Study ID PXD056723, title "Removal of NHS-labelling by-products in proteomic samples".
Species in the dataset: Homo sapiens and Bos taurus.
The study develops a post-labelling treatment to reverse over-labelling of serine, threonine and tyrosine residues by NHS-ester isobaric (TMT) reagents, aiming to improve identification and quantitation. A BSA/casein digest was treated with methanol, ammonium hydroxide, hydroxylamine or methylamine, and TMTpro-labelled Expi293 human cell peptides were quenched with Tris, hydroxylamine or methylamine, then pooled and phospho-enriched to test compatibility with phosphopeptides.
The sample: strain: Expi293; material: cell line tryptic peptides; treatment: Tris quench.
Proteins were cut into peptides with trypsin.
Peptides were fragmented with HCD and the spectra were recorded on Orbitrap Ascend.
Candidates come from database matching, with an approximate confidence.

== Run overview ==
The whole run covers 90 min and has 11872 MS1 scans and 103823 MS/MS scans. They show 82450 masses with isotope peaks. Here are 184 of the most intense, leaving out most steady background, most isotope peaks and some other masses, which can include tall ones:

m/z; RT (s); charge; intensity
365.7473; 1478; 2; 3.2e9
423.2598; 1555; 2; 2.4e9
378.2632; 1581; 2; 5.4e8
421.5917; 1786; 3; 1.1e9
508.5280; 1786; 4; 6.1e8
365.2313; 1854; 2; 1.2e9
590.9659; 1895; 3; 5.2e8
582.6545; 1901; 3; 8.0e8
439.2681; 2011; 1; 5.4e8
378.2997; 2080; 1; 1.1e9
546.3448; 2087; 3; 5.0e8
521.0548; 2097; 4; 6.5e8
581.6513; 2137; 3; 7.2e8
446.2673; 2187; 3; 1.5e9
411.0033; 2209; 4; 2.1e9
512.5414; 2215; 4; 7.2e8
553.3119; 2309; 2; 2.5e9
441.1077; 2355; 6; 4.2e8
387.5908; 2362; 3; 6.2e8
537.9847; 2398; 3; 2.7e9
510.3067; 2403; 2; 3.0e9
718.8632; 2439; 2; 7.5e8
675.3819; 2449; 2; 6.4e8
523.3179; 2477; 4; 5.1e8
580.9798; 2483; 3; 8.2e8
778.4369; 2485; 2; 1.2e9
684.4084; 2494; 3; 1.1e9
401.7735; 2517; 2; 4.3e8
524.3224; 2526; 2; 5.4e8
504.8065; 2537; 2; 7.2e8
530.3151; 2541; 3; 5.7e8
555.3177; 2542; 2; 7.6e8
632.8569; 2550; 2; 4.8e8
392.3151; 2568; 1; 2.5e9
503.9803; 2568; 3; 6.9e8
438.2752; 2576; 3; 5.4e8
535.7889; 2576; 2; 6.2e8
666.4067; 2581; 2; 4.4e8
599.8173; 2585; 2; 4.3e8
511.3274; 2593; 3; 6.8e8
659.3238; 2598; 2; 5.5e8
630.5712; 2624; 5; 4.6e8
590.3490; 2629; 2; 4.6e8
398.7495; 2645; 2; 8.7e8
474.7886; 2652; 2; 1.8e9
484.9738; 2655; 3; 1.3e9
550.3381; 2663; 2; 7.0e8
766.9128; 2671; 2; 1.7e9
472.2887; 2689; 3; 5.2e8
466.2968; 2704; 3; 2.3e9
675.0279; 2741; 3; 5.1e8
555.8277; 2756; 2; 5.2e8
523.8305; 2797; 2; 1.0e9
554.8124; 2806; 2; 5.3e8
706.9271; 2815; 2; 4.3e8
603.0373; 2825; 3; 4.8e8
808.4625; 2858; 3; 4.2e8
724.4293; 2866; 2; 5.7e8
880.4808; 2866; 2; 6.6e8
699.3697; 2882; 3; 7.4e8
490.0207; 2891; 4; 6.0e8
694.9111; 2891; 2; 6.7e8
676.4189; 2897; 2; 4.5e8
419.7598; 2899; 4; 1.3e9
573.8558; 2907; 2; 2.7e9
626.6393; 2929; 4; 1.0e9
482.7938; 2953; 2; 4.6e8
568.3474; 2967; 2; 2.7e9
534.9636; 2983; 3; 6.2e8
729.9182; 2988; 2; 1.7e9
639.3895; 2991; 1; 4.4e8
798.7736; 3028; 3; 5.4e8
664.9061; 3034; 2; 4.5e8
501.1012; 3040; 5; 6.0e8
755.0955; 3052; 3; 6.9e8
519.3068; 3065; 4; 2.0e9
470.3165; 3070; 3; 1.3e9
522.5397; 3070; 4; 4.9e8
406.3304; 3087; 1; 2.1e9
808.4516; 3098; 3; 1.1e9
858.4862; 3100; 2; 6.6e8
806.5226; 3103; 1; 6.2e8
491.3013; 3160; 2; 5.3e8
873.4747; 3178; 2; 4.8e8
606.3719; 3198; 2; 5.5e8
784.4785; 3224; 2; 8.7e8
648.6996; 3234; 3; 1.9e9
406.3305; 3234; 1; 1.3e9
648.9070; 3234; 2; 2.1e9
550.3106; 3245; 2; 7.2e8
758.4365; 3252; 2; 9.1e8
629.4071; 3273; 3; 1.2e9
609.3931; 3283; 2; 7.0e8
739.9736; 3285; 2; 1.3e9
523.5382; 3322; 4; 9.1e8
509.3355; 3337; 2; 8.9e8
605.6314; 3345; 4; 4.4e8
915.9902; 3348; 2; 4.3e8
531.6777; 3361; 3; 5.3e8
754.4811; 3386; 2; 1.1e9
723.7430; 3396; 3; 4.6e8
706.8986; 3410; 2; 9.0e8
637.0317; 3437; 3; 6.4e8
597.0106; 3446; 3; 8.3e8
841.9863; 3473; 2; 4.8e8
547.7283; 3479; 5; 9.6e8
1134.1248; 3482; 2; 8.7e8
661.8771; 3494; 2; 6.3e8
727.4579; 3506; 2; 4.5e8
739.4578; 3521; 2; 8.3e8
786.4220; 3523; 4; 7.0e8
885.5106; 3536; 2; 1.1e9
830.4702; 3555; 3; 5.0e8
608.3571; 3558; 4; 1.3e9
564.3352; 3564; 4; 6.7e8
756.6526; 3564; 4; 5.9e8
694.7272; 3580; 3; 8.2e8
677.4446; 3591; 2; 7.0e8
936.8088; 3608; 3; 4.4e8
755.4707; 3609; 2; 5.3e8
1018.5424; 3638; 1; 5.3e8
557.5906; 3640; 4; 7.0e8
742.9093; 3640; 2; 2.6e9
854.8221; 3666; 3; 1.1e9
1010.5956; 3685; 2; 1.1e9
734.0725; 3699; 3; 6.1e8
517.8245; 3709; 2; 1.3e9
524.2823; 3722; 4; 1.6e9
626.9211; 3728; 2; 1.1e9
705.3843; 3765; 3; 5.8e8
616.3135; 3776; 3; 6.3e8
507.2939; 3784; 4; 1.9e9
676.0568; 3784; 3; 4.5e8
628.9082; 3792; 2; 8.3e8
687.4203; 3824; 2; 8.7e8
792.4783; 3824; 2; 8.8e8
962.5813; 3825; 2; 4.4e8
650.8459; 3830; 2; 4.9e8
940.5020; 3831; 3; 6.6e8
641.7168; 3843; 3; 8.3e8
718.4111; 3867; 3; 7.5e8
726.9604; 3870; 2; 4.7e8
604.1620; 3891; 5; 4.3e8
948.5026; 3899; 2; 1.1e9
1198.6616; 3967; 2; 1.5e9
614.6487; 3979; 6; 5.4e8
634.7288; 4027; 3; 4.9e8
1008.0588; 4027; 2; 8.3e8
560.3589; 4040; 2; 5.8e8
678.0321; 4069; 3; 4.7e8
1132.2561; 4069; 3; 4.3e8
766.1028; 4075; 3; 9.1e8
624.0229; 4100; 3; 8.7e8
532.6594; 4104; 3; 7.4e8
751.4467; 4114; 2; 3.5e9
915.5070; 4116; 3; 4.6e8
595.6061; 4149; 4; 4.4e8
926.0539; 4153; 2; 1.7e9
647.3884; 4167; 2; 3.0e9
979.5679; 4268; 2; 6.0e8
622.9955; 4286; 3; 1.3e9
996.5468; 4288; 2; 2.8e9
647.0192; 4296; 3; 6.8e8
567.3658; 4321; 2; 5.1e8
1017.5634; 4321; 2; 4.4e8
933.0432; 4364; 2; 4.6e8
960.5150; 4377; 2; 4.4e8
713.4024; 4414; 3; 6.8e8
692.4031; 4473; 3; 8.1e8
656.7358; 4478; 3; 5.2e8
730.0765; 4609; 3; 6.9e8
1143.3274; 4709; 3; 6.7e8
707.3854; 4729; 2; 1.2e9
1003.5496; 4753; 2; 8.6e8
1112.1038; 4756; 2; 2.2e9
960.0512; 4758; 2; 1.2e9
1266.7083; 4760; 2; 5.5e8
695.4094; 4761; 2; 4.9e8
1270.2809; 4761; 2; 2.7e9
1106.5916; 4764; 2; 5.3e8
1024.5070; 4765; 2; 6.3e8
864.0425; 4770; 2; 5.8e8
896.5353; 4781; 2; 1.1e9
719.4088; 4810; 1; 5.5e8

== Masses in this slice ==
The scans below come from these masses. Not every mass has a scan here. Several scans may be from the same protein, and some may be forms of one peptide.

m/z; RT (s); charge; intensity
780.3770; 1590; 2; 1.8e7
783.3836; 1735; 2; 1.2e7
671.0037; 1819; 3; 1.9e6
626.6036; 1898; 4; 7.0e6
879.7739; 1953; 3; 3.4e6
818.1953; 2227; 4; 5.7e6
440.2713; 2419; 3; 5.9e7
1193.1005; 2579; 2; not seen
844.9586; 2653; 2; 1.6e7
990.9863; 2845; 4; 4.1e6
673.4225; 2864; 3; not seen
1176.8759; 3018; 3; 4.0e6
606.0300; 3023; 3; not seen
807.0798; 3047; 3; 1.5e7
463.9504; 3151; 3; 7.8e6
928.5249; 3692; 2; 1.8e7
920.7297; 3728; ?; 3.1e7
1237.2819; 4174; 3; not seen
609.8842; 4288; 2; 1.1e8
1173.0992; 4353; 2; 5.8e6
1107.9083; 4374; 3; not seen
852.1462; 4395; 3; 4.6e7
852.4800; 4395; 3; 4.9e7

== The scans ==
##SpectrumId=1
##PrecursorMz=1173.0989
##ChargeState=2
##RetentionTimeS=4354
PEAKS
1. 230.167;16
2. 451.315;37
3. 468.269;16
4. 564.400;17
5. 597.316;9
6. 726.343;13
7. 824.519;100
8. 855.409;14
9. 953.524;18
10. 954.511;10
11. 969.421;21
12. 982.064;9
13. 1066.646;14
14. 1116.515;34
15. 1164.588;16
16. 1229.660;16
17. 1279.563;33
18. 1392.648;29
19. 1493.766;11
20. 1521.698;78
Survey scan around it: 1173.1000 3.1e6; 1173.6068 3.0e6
Interpreted peaks:
mz,ion
451.315,y1 +K(tmtpro)
564.400,y2 +L
824.519,y4 +PY
1066.646,y6 +LE
468.269,b1 +(tmtpro)-Y
597.316,b2 +E
855.409,b4 +EE
1116.515,b6 +NF
1279.563,b7 +Y
1392.648,b8 +L
1521.698,b9 +E
1164.588,p-NH3^2+
Top candidate: (tmtpro)-YEEENFYLEPYLK(tmtpro) (0.99)
Protein: Cytochrome b-c1 complex subunit 7 (UQCRB, P14927)

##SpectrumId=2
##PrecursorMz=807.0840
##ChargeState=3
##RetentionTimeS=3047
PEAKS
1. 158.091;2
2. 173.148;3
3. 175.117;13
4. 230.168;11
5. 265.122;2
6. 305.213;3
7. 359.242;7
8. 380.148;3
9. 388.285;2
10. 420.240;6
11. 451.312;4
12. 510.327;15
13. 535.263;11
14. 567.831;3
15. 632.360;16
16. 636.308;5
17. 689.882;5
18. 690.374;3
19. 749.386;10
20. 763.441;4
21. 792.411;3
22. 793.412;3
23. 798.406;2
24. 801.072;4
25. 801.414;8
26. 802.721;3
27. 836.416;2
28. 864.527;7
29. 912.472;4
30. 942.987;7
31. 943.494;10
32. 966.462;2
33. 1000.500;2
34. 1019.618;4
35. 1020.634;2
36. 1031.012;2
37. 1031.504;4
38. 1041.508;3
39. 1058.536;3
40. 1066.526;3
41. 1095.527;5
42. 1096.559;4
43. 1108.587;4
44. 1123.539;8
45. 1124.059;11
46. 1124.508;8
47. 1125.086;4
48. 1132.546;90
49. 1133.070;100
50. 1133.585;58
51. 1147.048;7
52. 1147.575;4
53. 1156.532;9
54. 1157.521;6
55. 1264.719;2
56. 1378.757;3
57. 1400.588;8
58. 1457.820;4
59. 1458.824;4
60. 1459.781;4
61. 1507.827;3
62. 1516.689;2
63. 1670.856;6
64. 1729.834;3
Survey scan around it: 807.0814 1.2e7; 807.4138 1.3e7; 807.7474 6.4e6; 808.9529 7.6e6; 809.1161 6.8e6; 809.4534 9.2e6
Interpreted peaks:
mz,ion
175.117,y1 +R
359.242,y3 +AI
510.327,y6^2+ +VK(tmtpro)E
632.360,y8^2+ +ED
1378.757,y9 +D
689.882,y9^2+
1670.856,y11 +YE
942.987,y13^2+ +TI
1000.500,y14^2+ +D
420.240,b1 +(tmtpro)-D
535.263,b2 +D
636.308,b3 +T
749.386,b4 +I
912.472,b5 +Y
1041.508,b6 +E
1156.532,b7 +D
1400.588,b9 +ED
1031.012,b12^2+ +VK(tmtpro)E
1066.526,b13^2+ +A
158.091,y1-NH3
801.072,p-H2O^3+
801.414,p-NH3^3+
305.213,whole tag
943.494,y13^2+ M+1
1031.504,b12^2+ M+1
Top candidate: (tmtpro)-DDTIYEDEDVK(tmtpro)EAIR (0.99)
Protein: Cytochrome b-c1 complex subunit 7 (UQCRB, P14927)

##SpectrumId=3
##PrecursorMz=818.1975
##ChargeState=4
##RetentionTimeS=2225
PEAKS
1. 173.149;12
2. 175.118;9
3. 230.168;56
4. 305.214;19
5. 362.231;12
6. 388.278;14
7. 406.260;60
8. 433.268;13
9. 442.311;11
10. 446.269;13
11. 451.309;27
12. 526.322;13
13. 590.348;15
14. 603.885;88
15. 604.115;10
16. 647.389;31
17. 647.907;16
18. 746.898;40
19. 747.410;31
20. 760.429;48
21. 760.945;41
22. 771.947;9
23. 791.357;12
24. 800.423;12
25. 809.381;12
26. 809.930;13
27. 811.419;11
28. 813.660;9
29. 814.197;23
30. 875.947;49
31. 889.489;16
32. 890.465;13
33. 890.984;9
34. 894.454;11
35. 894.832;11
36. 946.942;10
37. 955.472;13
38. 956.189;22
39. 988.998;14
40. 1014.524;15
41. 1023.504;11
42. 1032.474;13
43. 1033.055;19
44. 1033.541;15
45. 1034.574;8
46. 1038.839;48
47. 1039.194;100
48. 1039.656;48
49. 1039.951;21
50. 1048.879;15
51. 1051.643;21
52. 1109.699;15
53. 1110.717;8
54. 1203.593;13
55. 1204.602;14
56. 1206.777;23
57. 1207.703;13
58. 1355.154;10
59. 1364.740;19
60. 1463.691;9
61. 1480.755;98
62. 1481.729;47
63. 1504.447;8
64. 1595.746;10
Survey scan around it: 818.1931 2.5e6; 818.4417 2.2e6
Interpreted peaks:
mz,ion
451.309,y1 +K(tmtpro)
442.311,y2^2+ +K(tmtpro)
1109.699,y4 +PE
1206.777,y5 +P
603.885,y5^2+
647.389,y6^2+ +S
889.489,y10^2+
406.260,b1 +(tmtpro)-T
590.348,b3 +PS
746.898,b8^2+
811.419,b9^2+ +E
875.947,b10^2+ +E
988.998,b12^2+ +PE
1023.504,b13-H2O^2+
305.214,whole tag
Top candidate: (tmtpro)-TPSPK(tmtpro)EEDEEPESPPEK(tmtpro)K(tmtpro) (0.99)
Protein: Nuclear ubiquitous casein and cyclin-dependent kinase substrate 1 (NUCKS1, Q9H1E3)

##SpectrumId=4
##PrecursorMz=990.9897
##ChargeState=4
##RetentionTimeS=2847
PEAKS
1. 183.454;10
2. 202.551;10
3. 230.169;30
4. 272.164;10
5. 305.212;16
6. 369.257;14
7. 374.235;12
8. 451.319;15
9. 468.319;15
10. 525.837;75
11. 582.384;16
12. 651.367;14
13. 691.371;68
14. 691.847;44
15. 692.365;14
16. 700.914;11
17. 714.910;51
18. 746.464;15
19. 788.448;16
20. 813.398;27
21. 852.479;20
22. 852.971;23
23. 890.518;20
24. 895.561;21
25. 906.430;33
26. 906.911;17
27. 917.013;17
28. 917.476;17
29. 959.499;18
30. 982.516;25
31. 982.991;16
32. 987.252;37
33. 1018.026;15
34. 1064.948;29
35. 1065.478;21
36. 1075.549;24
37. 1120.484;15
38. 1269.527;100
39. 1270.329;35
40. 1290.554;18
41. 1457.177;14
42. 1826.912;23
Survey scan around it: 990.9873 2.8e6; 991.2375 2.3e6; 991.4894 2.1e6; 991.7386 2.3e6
Interpreted peaks:
mz,ion
451.319,y1 +K(tmtpro)
746.464,y4 +PPT
890.518,y6 +SG
691.371,y10^2+
813.398,y12^2+ +ED
906.430,y14^2+ +AD
369.257,b1^2+ +(tmtpro)-K(tmtpro)
468.319,b3^2+ +VV
525.837,b4^2+ +D
714.910,b7^2+ +YSQ
788.448,b8^2+ +F
852.479,b9^2+ +Q
917.013,b10^2+ +E
1018.026,b12^2+ +SD
1075.549,b13^2+ +D
1120.484,y18-H2O^2+
305.212,whole tag
Top candidate: (tmtpro)-K(tmtpro)VVDYSQFQESDDADEDYGRDSGPPTK(tmtpro) (0.99)
Protein: Nuclear ubiquitous casein and cyclin-dependent kinase substrate 1 (NUCKS1, Q9H1E3)

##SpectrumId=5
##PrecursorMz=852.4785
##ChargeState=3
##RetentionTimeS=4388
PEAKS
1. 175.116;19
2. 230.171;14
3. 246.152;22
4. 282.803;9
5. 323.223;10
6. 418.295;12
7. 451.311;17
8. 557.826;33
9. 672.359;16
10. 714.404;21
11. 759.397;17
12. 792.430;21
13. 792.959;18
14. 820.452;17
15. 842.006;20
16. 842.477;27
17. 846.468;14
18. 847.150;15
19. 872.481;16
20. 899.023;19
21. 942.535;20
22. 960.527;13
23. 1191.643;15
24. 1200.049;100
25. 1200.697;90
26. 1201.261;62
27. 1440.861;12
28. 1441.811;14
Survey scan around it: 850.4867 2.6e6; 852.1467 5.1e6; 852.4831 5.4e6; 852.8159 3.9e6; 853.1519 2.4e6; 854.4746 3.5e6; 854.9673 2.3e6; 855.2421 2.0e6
Interpreted peaks:
mz,ion
175.116,y1 +R
246.152,y2 +A
672.359,y6
759.397,y7 +S
872.481,y8 +L
418.295,b1 +(tmtpro)-L
557.826,b7^2+
714.404,b10^2+ +ALE
842.006,b13^2+ +GVV
960.527,y18-NH3^2+
846.468,p-NH3^3+
Top candidate: (tmtpro)-LLSRPQDALEGVVLSPSLEAR selected as M+1 (0.50)
Protein: ATPase family AAA domain-containing protein 3A (ATAD3A, Q9NVI7), if the peptide is right

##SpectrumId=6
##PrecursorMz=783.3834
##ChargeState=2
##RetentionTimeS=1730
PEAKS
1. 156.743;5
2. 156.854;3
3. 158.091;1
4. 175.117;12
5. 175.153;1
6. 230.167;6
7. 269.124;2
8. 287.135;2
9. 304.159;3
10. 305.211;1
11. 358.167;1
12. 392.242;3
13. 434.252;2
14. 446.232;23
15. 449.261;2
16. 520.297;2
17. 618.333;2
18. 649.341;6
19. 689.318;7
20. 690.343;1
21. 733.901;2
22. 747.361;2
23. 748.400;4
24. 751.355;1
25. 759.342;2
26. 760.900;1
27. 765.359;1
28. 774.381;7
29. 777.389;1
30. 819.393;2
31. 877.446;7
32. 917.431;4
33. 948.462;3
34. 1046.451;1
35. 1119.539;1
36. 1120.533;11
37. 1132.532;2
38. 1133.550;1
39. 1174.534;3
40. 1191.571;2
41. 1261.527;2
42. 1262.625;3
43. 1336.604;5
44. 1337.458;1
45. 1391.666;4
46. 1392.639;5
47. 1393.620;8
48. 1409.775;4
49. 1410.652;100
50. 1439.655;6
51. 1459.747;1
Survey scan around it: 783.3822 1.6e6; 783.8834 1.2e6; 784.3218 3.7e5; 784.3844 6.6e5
Interpreted peaks:
mz,ion
175.117,y1 +R
304.159,y2 +E
446.232,y4 +AA
689.318,y7 +AGD
917.431,y9 +VE
1046.451,y10 +E
1174.534,y12 +GA
392.242,b1 +(tmtpro)-S
449.261,b2 +G
520.297,b3 +A
649.341,b4 +E
748.400,b5 +V
877.446,b6 +E
1120.533,b9 +AGD
1191.571,b10 +A
1262.625,b11 +A
1391.666,b12 +E
158.091,y1-NH3
287.135,y2-NH3
358.167,y3-NH3
774.381,p-H2O^2+
305.211,whole tag
Top candidate: (tmtpro)-SGAEVEAGDAAER (0.99)
Protein: Isoform 2 of Ribonucleoprotein PTB-binding 1 (RAVER1, Q8IY67-2) (or a close relative)

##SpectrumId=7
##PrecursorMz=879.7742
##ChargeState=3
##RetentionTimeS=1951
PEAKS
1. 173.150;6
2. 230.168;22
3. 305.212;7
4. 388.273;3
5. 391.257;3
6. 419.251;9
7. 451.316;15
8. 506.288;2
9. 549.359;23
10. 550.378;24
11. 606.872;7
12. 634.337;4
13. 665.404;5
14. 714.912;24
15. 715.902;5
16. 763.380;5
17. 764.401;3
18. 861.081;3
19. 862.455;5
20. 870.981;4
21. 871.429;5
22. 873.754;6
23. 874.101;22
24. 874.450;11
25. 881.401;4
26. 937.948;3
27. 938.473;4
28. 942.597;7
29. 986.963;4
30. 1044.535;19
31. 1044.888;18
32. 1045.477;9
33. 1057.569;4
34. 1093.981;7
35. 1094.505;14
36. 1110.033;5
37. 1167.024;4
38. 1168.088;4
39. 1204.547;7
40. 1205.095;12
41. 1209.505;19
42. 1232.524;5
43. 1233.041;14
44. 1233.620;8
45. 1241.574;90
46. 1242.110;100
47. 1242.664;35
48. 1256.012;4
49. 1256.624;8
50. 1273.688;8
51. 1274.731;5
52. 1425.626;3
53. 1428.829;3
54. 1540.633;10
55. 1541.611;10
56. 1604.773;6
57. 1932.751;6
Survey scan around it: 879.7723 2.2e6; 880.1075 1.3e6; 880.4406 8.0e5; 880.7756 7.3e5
Interpreted peaks:
mz,ion
451.316,y1 +K(tmtpro)
550.378,y2 +V
665.404,y3 +D
549.359,y4^2+ +K(tmtpro)
606.872,y5^2+ +D
1428.829,y7 +SE
714.912,y7^2+
1110.033,y14^2+
419.251,b1 +(tmtpro)-N
506.288,b2 +S
634.337,b3 +Q
763.380,b4 +E
1094.505,b7 +DSE
1209.505,b8 +D
1540.633,b11 +SED
986.963,b12^2+ +K(tmtpro)
391.257,a1
874.101,p-NH3^3+
764.401,internal SEDK(tmtpro)
305.212,whole tag
Top candidate: (tmtpro)-NSQEDSEDSEDK(tmtpro)DVK(tmtpro) (0.99)
Protein: Nuclear ubiquitous casein and cyclin-dependent kinase substrate 1 (NUCKS1, Q9H1E3)

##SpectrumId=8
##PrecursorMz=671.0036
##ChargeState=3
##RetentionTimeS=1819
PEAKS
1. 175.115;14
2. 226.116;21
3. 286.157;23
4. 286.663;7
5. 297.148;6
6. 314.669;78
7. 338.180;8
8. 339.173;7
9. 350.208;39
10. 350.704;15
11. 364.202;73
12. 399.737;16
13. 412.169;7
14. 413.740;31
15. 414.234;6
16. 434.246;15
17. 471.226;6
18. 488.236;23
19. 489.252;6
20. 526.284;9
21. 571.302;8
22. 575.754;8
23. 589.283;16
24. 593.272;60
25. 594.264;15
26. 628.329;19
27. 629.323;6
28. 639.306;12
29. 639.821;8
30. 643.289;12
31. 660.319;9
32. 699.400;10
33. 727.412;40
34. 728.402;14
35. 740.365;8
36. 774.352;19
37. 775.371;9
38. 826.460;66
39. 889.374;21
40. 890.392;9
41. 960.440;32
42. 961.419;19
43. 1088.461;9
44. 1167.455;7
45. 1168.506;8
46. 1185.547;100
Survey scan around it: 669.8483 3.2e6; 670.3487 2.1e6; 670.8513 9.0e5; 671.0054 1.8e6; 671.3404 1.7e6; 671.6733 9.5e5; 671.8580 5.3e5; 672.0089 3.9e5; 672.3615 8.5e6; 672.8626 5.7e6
Interpreted peaks:
mz,ion
175.115,y1 +R
488.236,y4 +PSE
589.283,y5 +T
660.319,y6 +A
774.352,y7 +N
889.374,y8 +D
960.440,y9 +A
1185.547,y11 +PQ
593.272,y11^2+
434.246,b1 +(tmtpro)-E
571.302,b2 +H
286.157,b2^2+
628.329,b3 +G
314.669,b3^2+
727.412,b4 +V
364.202,b4^2+
826.460,b5 +V
413.740,b5^2+
526.284,b7^2+ +PQ
471.226,y4-NH3
643.289,y6-NH3
1168.506,y11-NH3
699.400,a4
226.116,internal PQ
Top candidate: (tmtpro)-EHGVVPQADNATPSER (0.90)
Protein: DnaJ homolog subfamily C member 2 (DNAJC2, Q99543)

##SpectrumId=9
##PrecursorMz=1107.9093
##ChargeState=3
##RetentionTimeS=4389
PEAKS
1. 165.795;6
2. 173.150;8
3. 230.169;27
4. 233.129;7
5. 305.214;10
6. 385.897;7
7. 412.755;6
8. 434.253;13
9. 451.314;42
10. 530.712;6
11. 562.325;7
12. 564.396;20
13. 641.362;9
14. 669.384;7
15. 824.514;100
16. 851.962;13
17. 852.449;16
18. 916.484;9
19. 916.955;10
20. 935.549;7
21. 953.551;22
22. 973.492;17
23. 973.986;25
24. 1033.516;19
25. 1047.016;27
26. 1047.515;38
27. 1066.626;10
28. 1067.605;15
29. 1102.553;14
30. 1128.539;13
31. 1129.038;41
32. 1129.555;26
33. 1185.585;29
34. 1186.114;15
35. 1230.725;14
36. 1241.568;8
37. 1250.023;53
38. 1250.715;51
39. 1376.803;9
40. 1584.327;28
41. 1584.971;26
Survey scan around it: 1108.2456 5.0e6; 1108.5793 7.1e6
Against scan 1, the neutral mass is about 976.52 Da heavier. The peaks in common include scan 1's y1, y2, y4 and y6.
Interpreted peaks:
mz,ion
451.314,y1 +K(tmtpro)
564.396,y2 +L
824.514,y4 +PY
412.755,y4^2+
953.551,y5 +E
1066.626,y6 +L
1376.803,y8 +FY
434.253,b1 +(tmtpro)-E
562.325,b2 +Q
641.362,b5^2+ +WTK(tmtpro)
851.962,b8^2+ +YEE
916.484,b9^2+ +E
973.492,b10^2+ +N
1047.016,b11^2+ +F
1128.539,b12^2+ +Y
935.549,y5-H2O
305.214,whole tag
973.986,b10^2+ M+1
1047.515,b11^2+ M+1
Top candidate: (tmtpro)-EQWTK(tmtpro)YEEENFYLEPYLK(tmtpro) (0.99)
Protein: Cytochrome b-c1 complex subunit 7 (UQCRB, P14927)

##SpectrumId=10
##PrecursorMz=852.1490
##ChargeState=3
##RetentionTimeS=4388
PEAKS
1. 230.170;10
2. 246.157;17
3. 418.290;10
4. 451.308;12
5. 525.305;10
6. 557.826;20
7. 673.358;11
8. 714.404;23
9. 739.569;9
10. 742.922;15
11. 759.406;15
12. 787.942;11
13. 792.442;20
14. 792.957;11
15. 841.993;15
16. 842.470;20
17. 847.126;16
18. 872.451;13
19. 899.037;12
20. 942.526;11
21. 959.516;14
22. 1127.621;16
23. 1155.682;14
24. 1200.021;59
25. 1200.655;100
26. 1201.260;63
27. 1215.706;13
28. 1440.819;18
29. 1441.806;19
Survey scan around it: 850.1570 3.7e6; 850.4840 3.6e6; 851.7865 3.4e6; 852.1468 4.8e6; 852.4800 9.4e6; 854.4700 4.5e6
Interpreted peaks:
mz,ion
246.157,y2 +AR
759.406,y7
1127.621,y11
1440.819,y14 +ALE
418.290,b1 +(tmtpro)-L
557.826,b7^2+
714.404,b10^2+ +ALE
742.922,b11^2+ +G
792.442,b12^2+ +V
841.993,b13^2+ +V
Top candidate: (tmtpro)-LLSRPQDALEGVVLSPSLEAR (0.90)
Protein: ATPase family AAA domain-containing protein 3A (ATAD3A, Q9NVI7)

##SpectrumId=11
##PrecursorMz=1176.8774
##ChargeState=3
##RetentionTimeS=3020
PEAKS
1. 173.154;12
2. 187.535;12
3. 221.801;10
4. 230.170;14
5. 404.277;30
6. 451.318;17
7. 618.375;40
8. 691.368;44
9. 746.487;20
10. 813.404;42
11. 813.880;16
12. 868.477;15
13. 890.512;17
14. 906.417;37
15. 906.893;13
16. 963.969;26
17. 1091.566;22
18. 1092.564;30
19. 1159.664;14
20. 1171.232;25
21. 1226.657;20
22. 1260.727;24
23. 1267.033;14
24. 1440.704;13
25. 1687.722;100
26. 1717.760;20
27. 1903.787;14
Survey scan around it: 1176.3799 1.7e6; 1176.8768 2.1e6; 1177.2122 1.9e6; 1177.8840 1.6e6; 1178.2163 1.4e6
Compared with scan 4, this peptide measures about 432.32 Da lighter. The peaks in common include scan 4's y1, y6, y10^2+, y12^2+ and y14^2+.
Interpreted peaks:
mz,ion
451.318,y1 +K(tmtpro)
746.487,y4 +PPT
890.512,y6 +SG
691.368,y10^2+
813.404,y12^2+ +ED
906.417,y14^2+ +AD
963.969,y15^2+ +D
404.277,b1 +(tmtpro)-V
618.375,b3 +VD
868.477,b5 +YS
1717.760,b12
1171.232,p-NH3^3+
Top candidate: (tmtpro)-VVDYSQFQESDDADEDYGRDSGPPTK(tmtpro) (0.90)
Protein: Nuclear ubiquitous casein and cyclin-dependent kinase substrate 1 (NUCKS1, Q9H1E3)

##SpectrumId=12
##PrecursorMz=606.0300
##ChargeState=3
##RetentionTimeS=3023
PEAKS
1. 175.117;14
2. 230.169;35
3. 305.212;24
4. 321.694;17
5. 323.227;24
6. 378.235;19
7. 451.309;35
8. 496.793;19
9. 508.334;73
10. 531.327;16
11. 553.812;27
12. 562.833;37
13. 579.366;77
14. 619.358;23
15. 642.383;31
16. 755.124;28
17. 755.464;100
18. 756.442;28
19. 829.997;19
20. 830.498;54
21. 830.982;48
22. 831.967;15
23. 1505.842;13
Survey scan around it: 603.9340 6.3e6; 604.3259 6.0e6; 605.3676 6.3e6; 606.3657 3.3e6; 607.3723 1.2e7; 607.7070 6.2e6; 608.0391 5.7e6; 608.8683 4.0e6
Interpreted peaks:
mz,ion
451.309,y1 +K(tmtpro)
508.334,y2 +G
579.366,y3 +A
642.383,b3 +(tmtpro)-HSL
321.694,b3^2+
755.464,b4 +L
378.235,b4^2+
619.358,b9^2+
496.793,b7-H2O^2+
553.812,b8-H2O^2+
305.212,whole tag
Top candidate: (tmtpro)-HSLLPASNLAGK(tmtpro) (0.90)
Protein: Isoform 2 of Ribonucleoprotein PTB-binding 1 (RAVER1, Q8IY67-2) (or a close relative)

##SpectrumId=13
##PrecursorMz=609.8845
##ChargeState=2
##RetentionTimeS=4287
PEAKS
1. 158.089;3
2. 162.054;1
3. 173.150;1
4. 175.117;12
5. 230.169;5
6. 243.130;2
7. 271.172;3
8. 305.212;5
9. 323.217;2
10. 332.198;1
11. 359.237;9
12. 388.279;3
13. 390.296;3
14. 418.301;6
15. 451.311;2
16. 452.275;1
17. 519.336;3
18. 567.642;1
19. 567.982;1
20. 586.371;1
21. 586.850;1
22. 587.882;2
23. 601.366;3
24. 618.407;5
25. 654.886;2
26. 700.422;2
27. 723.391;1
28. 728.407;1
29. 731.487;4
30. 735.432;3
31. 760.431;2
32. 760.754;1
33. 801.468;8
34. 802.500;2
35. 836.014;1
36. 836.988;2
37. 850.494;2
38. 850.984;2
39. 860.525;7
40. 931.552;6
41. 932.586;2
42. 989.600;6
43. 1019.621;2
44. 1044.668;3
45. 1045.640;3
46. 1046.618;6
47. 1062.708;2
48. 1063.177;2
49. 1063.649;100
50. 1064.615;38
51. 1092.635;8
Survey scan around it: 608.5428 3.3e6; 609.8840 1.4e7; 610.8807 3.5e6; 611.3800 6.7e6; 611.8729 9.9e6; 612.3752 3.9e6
Interpreted peaks:
mz,ion
175.117,y1 +R
359.237,y3 +AL
601.366,y5 +LE
700.422,y6 +V
801.468,y7 +T
418.301,b1 +(tmtpro)-I
519.336,b2 +T
618.407,b3 +V
731.487,b4 +L
860.525,b5 +E
931.552,b6 +A
1044.668,b7 +L
158.089,y1-NH3
271.172,y2-NH3
390.296,a1
305.212,whole tag
Top candidate: (tmtpro)-ITVLEALR (0.99)
Protein: ATPase family AAA domain-containing protein 3A (ATAD3A, Q9NVI7) (or a close relative)

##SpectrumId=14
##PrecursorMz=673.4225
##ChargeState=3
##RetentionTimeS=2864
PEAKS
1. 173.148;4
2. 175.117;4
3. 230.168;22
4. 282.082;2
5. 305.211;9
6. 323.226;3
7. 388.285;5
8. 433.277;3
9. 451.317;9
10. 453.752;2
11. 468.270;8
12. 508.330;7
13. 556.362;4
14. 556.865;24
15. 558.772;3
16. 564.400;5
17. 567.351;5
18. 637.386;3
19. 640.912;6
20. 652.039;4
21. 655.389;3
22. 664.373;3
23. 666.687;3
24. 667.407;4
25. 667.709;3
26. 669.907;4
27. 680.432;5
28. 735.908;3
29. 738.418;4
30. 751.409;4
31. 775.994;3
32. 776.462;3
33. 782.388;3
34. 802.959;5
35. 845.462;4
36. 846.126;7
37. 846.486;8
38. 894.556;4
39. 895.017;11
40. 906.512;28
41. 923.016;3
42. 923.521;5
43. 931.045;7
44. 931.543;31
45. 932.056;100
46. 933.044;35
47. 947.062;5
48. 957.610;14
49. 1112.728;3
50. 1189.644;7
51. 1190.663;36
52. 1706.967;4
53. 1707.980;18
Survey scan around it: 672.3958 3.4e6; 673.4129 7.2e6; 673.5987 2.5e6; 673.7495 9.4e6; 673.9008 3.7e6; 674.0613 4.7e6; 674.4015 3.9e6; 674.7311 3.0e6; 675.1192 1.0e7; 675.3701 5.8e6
Interpreted peaks:
mz,ion
451.317,y1 +K(tmtpro)
637.386,y3 +EG
738.418,y4 +T
906.512,y6 +PA
669.907,y7^2+ +K(tmtpro)
775.994,y9^2+ +VL
468.270,b1 +(tmtpro)-Y
567.351,b2 +V
680.432,b3 +L
1112.728,b4 +K(tmtpro)
556.865,b4^2+
640.912,b6^2+ +PA
667.407,p-H2O^3+
305.211,whole tag
Top candidate: (tmtpro)-YVLK(tmtpro)PATEGK(tmtpro) (0.90)
Protein: ATPase family AAA domain-containing protein 3A (ATAD3A, Q9NVI7) (or a close relative)

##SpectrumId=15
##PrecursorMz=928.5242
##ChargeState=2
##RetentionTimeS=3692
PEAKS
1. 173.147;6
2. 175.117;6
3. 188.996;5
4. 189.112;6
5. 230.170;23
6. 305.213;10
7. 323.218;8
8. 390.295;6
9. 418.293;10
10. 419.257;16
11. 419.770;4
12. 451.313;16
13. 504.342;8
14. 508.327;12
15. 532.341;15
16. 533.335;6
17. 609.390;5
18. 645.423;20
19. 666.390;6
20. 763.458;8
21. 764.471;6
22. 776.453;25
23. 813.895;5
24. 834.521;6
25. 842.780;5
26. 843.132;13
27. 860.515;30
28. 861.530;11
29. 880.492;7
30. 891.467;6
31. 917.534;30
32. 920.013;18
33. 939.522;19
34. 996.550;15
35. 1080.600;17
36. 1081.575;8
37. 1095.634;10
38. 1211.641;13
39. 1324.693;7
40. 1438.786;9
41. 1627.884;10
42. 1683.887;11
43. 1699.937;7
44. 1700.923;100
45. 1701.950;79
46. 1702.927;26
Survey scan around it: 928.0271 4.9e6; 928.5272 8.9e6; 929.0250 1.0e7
Interpreted peaks:
mz,ion
451.313,y1 +K(tmtpro)
609.390,y3 +TG
763.458,y5 +PG
860.515,y6 +P
917.534,y7 +G
1080.600,y8 +Y
1211.641,y9 +M
419.257,b1 +(tmtpro)-N
532.341,b2 +I
645.423,b3 +L
939.522,b5 +MY
996.550,b6 +G
504.342,a2
920.013,p-NH3^2+
305.213,whole tag
Top candidate: (tmtpro)-NILMYGPPGTGK(tmtpro) (0.99)
Protein: ATPase family AAA domain-containing protein 3A (ATAD3A, Q9NVI7)

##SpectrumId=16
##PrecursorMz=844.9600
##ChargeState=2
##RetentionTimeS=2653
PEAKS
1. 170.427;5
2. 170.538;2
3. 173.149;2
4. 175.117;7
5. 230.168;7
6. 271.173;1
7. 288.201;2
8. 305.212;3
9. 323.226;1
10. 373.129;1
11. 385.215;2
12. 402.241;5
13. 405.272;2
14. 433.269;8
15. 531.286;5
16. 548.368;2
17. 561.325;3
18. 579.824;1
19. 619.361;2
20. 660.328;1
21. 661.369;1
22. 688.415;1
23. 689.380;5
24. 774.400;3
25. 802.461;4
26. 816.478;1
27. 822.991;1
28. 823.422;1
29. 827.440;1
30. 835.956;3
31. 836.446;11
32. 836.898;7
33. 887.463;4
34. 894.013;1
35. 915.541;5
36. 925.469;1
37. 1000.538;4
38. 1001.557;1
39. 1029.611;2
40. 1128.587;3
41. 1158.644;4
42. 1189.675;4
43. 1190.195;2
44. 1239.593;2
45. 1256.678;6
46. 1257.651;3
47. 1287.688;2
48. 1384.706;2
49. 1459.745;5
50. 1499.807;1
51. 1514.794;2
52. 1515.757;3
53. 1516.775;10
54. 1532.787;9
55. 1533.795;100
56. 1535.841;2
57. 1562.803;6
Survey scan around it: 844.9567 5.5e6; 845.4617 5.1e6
Interpreted peaks:
mz,ion
175.117,y1 +R
288.201,y2 +L
402.241,y3 +N
531.286,y4 +E
660.328,y5 +E
887.463,y7 +LN
1000.538,y8 +L
1128.587,y9 +Q
1256.678,y10 +Q
433.269,b1 +(tmtpro)-Q
561.325,b2 +Q
689.380,b3 +Q
802.461,b4 +L
915.541,b5 +L
1029.611,b6 +N
1158.644,b7 +E
1287.688,b8 +E
1514.794,b10 +NL
271.173,y2-NH3
385.215,y3-NH3
1384.706,b9-NH3
405.272,a1
835.956,p-H2O^2+
836.446,p-NH3^2+
373.129,internal NEE
305.212,whole tag
Top candidate: (tmtpro)-QQQLLNEENLR (0.99)
Protein: ATPase family AAA domain-containing protein 3A (ATAD3A, Q9NVI7) (or a close relative)

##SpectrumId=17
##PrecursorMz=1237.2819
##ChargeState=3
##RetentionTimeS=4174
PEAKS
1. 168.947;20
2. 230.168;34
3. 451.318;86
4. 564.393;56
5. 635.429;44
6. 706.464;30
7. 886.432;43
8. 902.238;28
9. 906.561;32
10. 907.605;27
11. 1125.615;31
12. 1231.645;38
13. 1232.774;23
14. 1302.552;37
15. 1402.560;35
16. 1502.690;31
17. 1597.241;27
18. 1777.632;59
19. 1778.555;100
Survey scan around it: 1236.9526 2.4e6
Interpreted peaks:
mz,ion
451.318,y1 +K(tmtpro)
564.393,y2 +I
635.429,y3 +A
706.464,y4 +A
1125.615,b8
886.432,b13^2+
Top candidate: (tmtpro)-GLSASYLEPDRYDEEEEGEESISLAAIK(tmtpro) selected as M+1 (0.60)
Protein: RNA polymerase-associated protein LEO1 (LEO1, Q8WVC0), if the peptide is right

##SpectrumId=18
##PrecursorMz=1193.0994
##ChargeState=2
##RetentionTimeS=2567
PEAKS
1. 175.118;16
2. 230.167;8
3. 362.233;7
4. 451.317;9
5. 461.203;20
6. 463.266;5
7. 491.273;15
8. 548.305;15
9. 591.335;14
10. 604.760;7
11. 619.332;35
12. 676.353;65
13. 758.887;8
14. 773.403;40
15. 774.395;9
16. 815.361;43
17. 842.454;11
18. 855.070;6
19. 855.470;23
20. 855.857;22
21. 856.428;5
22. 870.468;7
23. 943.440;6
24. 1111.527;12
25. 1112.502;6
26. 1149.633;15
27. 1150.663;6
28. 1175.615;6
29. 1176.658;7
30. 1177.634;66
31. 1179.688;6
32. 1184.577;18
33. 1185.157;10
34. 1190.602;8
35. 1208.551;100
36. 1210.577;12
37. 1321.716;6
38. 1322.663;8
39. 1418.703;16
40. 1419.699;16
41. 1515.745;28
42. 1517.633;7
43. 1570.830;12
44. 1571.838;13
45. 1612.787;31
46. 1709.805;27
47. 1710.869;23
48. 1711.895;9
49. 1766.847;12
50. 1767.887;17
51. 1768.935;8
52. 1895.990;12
Interpreted peaks:
mz,ion
175.118,y1 +R
461.203,y5
815.361,y9
943.440,y10 +Q
1111.527,y12 +PA
1208.551,y13 +P
1418.703,y15 +PL
1515.745,y16 +P
1612.787,y17 +P
1766.847,y19 +GP
362.233,b1 +(tmtpro)-G
491.273,b2 +E
548.305,b3 +G
619.332,b4 +A
676.353,b5 +G
773.403,b6 +P
870.468,b7 +P
1177.634,b10 +PPL
1570.830,b14
591.335,a4
1184.577,p-NH3^2+
1419.699,y15 M+1
1571.838,b14 M+1
Top candidate: (tmtpro)-GEGAGPPPPLPPAQPGAEGGGDR (0.99)
Protein: ATPase family AAA domain-containing protein 3A (ATAD3A, Q9NVI7) (or a close relative)

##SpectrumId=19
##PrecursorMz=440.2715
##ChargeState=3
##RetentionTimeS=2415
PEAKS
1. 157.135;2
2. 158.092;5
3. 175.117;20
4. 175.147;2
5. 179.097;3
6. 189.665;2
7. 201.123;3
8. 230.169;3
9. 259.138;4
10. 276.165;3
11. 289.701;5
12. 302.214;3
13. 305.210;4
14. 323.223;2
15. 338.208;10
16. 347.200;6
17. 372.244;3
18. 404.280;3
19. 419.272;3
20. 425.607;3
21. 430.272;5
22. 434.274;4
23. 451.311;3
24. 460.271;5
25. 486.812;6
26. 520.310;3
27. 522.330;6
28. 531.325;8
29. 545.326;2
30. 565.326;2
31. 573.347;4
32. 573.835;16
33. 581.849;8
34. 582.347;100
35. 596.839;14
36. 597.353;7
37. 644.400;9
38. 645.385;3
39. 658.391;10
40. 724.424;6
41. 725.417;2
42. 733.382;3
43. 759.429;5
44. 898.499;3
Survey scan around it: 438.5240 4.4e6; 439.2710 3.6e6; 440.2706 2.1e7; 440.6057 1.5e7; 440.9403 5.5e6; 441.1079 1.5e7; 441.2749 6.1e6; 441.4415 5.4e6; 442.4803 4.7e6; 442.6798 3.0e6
Interpreted peaks:
mz,ion
175.117,y1 +R
276.165,y2 +T
347.200,y3 +A
531.325,y5 +AI
644.400,y6 +I
759.429,y7 +D
404.280,b1 +(tmtpro)-V
338.208,b3^2+ +RD
430.272,b5^2+ +IA
486.812,b6^2+ +I
522.330,b7^2+ +A
158.092,y1-NH3
259.138,y2-NH3
898.499,y8-NH3
658.391,b3-NH3
434.274,p-H2O^3+
Top candidate: (tmtpro)-VRDIAIATR (0.99)
Protein: ATPase family AAA domain-containing protein 3A (ATAD3A, Q9NVI7) (or a close relative)

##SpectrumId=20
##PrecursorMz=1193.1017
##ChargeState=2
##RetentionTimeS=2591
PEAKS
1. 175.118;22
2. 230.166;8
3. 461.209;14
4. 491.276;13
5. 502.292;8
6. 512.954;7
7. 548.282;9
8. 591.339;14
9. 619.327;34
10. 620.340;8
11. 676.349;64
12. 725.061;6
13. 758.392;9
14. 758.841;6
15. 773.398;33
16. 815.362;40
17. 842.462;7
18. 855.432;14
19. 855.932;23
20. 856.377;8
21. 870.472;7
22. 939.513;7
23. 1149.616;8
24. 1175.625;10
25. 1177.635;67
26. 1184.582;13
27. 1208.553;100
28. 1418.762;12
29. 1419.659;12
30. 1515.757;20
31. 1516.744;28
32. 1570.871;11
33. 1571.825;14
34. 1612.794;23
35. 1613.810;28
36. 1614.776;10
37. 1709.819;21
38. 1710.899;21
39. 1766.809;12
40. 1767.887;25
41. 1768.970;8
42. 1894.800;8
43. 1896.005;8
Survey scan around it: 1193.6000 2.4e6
Same precursor as scan 18 and at about the same time. The peaks in common include scan 18's b7, b10, y1, y5, y9, y13, y16 and y17.
Interpreted peaks:
mz,ion
175.118,y1 +R
461.209,y5
815.362,y9
1208.553,y13
1515.757,y16 +PPL
758.392,y16^2+
1612.794,y17 +P
855.432,y18^2+ +P
491.276,b2 +(tmtpro)-GE
619.327,b4 +GA
676.349,b5 +G
773.398,b6 +P
870.472,b7 +P
1177.635,b10 +PPL
1570.871,b14
591.339,a4
842.462,a7
1184.582,p-NH3^2+
548.282,internal PPAQPG
855.932,y18^2+ M+1
1613.810,y17 M+1
Top candidate: (tmtpro)-GEGAGPPPPLPPAQPGAEGGGDR (0.90)
Protein: ATPase family AAA domain-containing protein 3A (ATAD3A, Q9NVI7) (or a close relative)

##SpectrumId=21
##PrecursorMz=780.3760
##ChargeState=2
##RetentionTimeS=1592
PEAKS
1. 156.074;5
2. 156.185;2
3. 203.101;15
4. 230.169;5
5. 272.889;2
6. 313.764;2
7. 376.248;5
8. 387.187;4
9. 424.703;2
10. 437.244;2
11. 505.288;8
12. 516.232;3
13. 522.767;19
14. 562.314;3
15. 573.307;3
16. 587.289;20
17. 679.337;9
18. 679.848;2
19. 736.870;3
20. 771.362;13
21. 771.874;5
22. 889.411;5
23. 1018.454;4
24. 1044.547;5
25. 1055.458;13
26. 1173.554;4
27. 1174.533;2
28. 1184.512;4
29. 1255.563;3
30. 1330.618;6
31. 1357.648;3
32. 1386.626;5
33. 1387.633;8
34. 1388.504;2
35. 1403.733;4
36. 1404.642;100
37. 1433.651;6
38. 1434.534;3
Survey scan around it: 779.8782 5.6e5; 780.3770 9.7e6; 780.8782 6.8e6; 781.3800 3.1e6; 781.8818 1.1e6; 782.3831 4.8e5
Interpreted peaks:
mz,ion
203.101,y2 +PS
387.187,y4 +PS
516.232,y5 +E
1055.458,y11
1184.512,y12 +E
376.248,b1 +(tmtpro)-A
505.288,b2 +E
562.314,b3 +G
1044.547,b8
522.767,b8^2+
1173.554,b9 +E
587.289,b9^2+
1357.648,b11 +PS
679.337,b11^2+
771.362,p-H2O^2+
771.874,p-NH3^2+
Top candidate: (tmtpro)-AEGPGRGDEPSPS (0.99)
Protein: ATPase family AAA domain-containing protein 3A (ATAD3A, Q9NVI7)

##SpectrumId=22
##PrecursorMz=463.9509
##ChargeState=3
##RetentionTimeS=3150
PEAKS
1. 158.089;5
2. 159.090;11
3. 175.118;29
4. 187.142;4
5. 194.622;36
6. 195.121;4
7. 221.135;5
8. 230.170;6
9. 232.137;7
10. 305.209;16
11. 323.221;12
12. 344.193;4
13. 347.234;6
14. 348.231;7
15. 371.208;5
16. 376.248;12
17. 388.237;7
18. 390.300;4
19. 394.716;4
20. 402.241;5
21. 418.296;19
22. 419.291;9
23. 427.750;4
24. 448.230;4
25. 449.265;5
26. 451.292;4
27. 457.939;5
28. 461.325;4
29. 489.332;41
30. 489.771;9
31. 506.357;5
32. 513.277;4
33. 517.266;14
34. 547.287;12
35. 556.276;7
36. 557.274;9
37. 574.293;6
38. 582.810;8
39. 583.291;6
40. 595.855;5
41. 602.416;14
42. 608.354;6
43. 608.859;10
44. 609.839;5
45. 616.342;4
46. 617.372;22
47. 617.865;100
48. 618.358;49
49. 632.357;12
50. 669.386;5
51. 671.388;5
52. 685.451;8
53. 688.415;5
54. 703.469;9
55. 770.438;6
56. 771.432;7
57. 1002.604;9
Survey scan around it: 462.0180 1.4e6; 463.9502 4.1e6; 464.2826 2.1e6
Interpreted peaks:
mz,ion
175.118,y1 +R
388.237,y3 +GR
194.622,y3^2+
574.293,y5 +AD
344.193,y6^2+ +L
394.716,y7^2+ +T
376.248,b1 +(tmtpro)-A
489.332,b2 +L
602.416,b3 +L
703.469,b4 +T
1002.604,b7 +LAD
158.089,y1-NH3
371.208,y3-NH3
557.274,y5-NH3
669.386,y6-H2O
685.451,b4-H2O
457.939,p-H2O^3+
305.209,whole tag
Top candidate: (tmtpro)-ALLTLADGRR (0.99)
Protein: Annexin A3 (ANXA3, P12429)

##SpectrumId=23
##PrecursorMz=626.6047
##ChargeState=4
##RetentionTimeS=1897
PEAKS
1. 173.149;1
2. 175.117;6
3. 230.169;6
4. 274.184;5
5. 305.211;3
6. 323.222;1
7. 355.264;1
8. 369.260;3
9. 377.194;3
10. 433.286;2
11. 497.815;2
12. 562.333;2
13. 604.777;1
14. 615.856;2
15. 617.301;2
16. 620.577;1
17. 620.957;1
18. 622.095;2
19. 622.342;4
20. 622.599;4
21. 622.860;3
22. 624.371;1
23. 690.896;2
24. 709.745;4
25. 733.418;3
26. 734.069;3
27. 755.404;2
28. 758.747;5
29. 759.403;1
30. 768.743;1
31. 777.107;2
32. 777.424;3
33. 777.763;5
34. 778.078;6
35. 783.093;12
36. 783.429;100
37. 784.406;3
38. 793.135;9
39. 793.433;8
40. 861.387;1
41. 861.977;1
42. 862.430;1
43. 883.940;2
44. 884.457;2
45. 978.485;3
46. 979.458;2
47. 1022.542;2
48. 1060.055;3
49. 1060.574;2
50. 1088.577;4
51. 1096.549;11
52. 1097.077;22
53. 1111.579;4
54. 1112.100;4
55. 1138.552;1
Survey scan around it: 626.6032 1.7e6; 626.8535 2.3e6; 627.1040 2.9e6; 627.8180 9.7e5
Interpreted peaks:
mz,ion
175.117,y1 +R
377.194,y3 +AM
690.896,y9^2+
755.404,y10^2+ +E
883.940,y12^2+ +QE
369.260,b1^2+ +(tmtpro)-K(tmtpro)
433.286,b2^2+ +Q
497.815,b3^2+ +E
562.333,b4^2+ +E
709.745,b10^3+
733.418,b11^3+ +A
777.107,b12^3+ +M
622.095,p-H2O^4+
622.342,p-NH3^4+
305.211,whole tag
622.599,p-NH3^4+ M+1
Top candidate: (tmtpro)-K(tmtpro)QEESVQK(tmtpro)QEAMR (0.90)
Protein: ATPase family AAA domain-containing protein 3A (ATAD3A, Q9NVI7) (or a close relative)

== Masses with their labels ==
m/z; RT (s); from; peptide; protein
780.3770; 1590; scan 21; (tmtpro)-AEGPGRGDEPSPS; ATAD3A
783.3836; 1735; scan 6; (tmtpro)-SGAEVEAGDAAER; RAVER1 (or a close relative)
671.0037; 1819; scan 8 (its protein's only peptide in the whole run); (tmtpro)-EHGVVPQADNATPSER; DNAJC2 (rests on one peptide)
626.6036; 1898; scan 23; (tmtpro)-K(tmtpro)QEESVQK(tmtpro)QEAMR; ATAD3A (or a close relative)
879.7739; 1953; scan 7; (tmtpro)-NSQEDSEDSEDK(tmtpro)DVK(tmtpro); NUCKS1
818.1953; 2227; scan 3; (tmtpro)-TPSPK(tmtpro)EEDEEPESPPEK(tmtpro)K(tmtpro); NUCKS1
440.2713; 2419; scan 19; (tmtpro)-VRDIAIATR; ATAD3A (or a close relative)
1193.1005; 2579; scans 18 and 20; (tmtpro)-GEGAGPPPPLPPAQPGAEGGGDR; ATAD3A (or a close relative)
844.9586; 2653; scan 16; (tmtpro)-QQQLLNEENLR; ATAD3A (or a close relative)
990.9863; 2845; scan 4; (tmtpro)-K(tmtpro)VVDYSQFQESDDADEDYGRDSGPPTK(tmtpro); NUCKS1
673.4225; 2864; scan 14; (tmtpro)-YVLK(tmtpro)PATEGK(tmtpro); ATAD3A (or a close relative)
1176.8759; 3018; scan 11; (tmtpro)-VVDYSQFQESDDADEDYGRDSGPPTK(tmtpro); NUCKS1
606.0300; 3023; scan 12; (tmtpro)-HSLLPASNLAGK(tmtpro); RAVER1 (or a close relative)
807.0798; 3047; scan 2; (tmtpro)-DDTIYEDEDVK(tmtpro)EAIR; UQCRB
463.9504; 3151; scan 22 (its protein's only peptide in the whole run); (tmtpro)-ALLTLADGRR; ANXA3 (rests on one peptide)
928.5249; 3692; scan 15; (tmtpro)-NILMYGPPGTGK(tmtpro); ATAD3A
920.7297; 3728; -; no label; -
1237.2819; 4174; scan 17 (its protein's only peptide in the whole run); (tmtpro)-GLSASYLEPDRYDEEEEGEESISLAAIK(tmtpro) selected as M+1 (uncertain); LEO1, if the peptide is right (rests on one peptide)
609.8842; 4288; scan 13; (tmtpro)-ITVLEALR; ATAD3A (or a close relative)
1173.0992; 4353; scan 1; (tmtpro)-YEEENFYLEPYLK(tmtpro); UQCRB
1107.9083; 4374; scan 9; (tmtpro)-EQWTK(tmtpro)YEEENFYLEPYLK(tmtpro); UQCRB
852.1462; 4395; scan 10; (tmtpro)-LLSRPQDALEGVVLSPSLEAR; ATAD3A
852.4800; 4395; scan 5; (tmtpro)-LLSRPQDALEGVVLSPSLEAR selected as M+1 (only a guess); ATAD3A, if the peptide is right

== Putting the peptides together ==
- Scans 1, 2 and 9: 3 peptides of Cytochrome b-c1 complex subunit 7 (UQCRB, P14927). These scans cover residues 35-49 and 79-96 of its 111 residues.
- Scans 3, 4, 7 and 11: 4 peptides of Nuclear ubiquitous casein and cyclin-dependent kinase substrate 1 (NUCKS1, Q9H1E3). These scans cover residues 9-35, 53-67 and 202-219 of its 243 residues.
- Scans 6 and 12: 2 peptides of Isoform 2 of Ribonucleoprotein PTB-binding 1 (RAVER1, Q8IY67-2). These scans cover residues 17-29 and 513-524 of its 739 residues. Each could also come from a close relative.
- Scans 10, 13, 14, 15, 16, 18, 19, 20, 21 and 23: 9 peptides of ATPase family AAA domain-containing protein 3A (ATAD3A, Q9NVI7). These scans cover residues 13-35, 147-170, 291-298, 307-336, 347-358, 492-501 and 574-586 of its 586 residues. 6 of the peptides could also come from a close relative. Scan 5 may belong here too.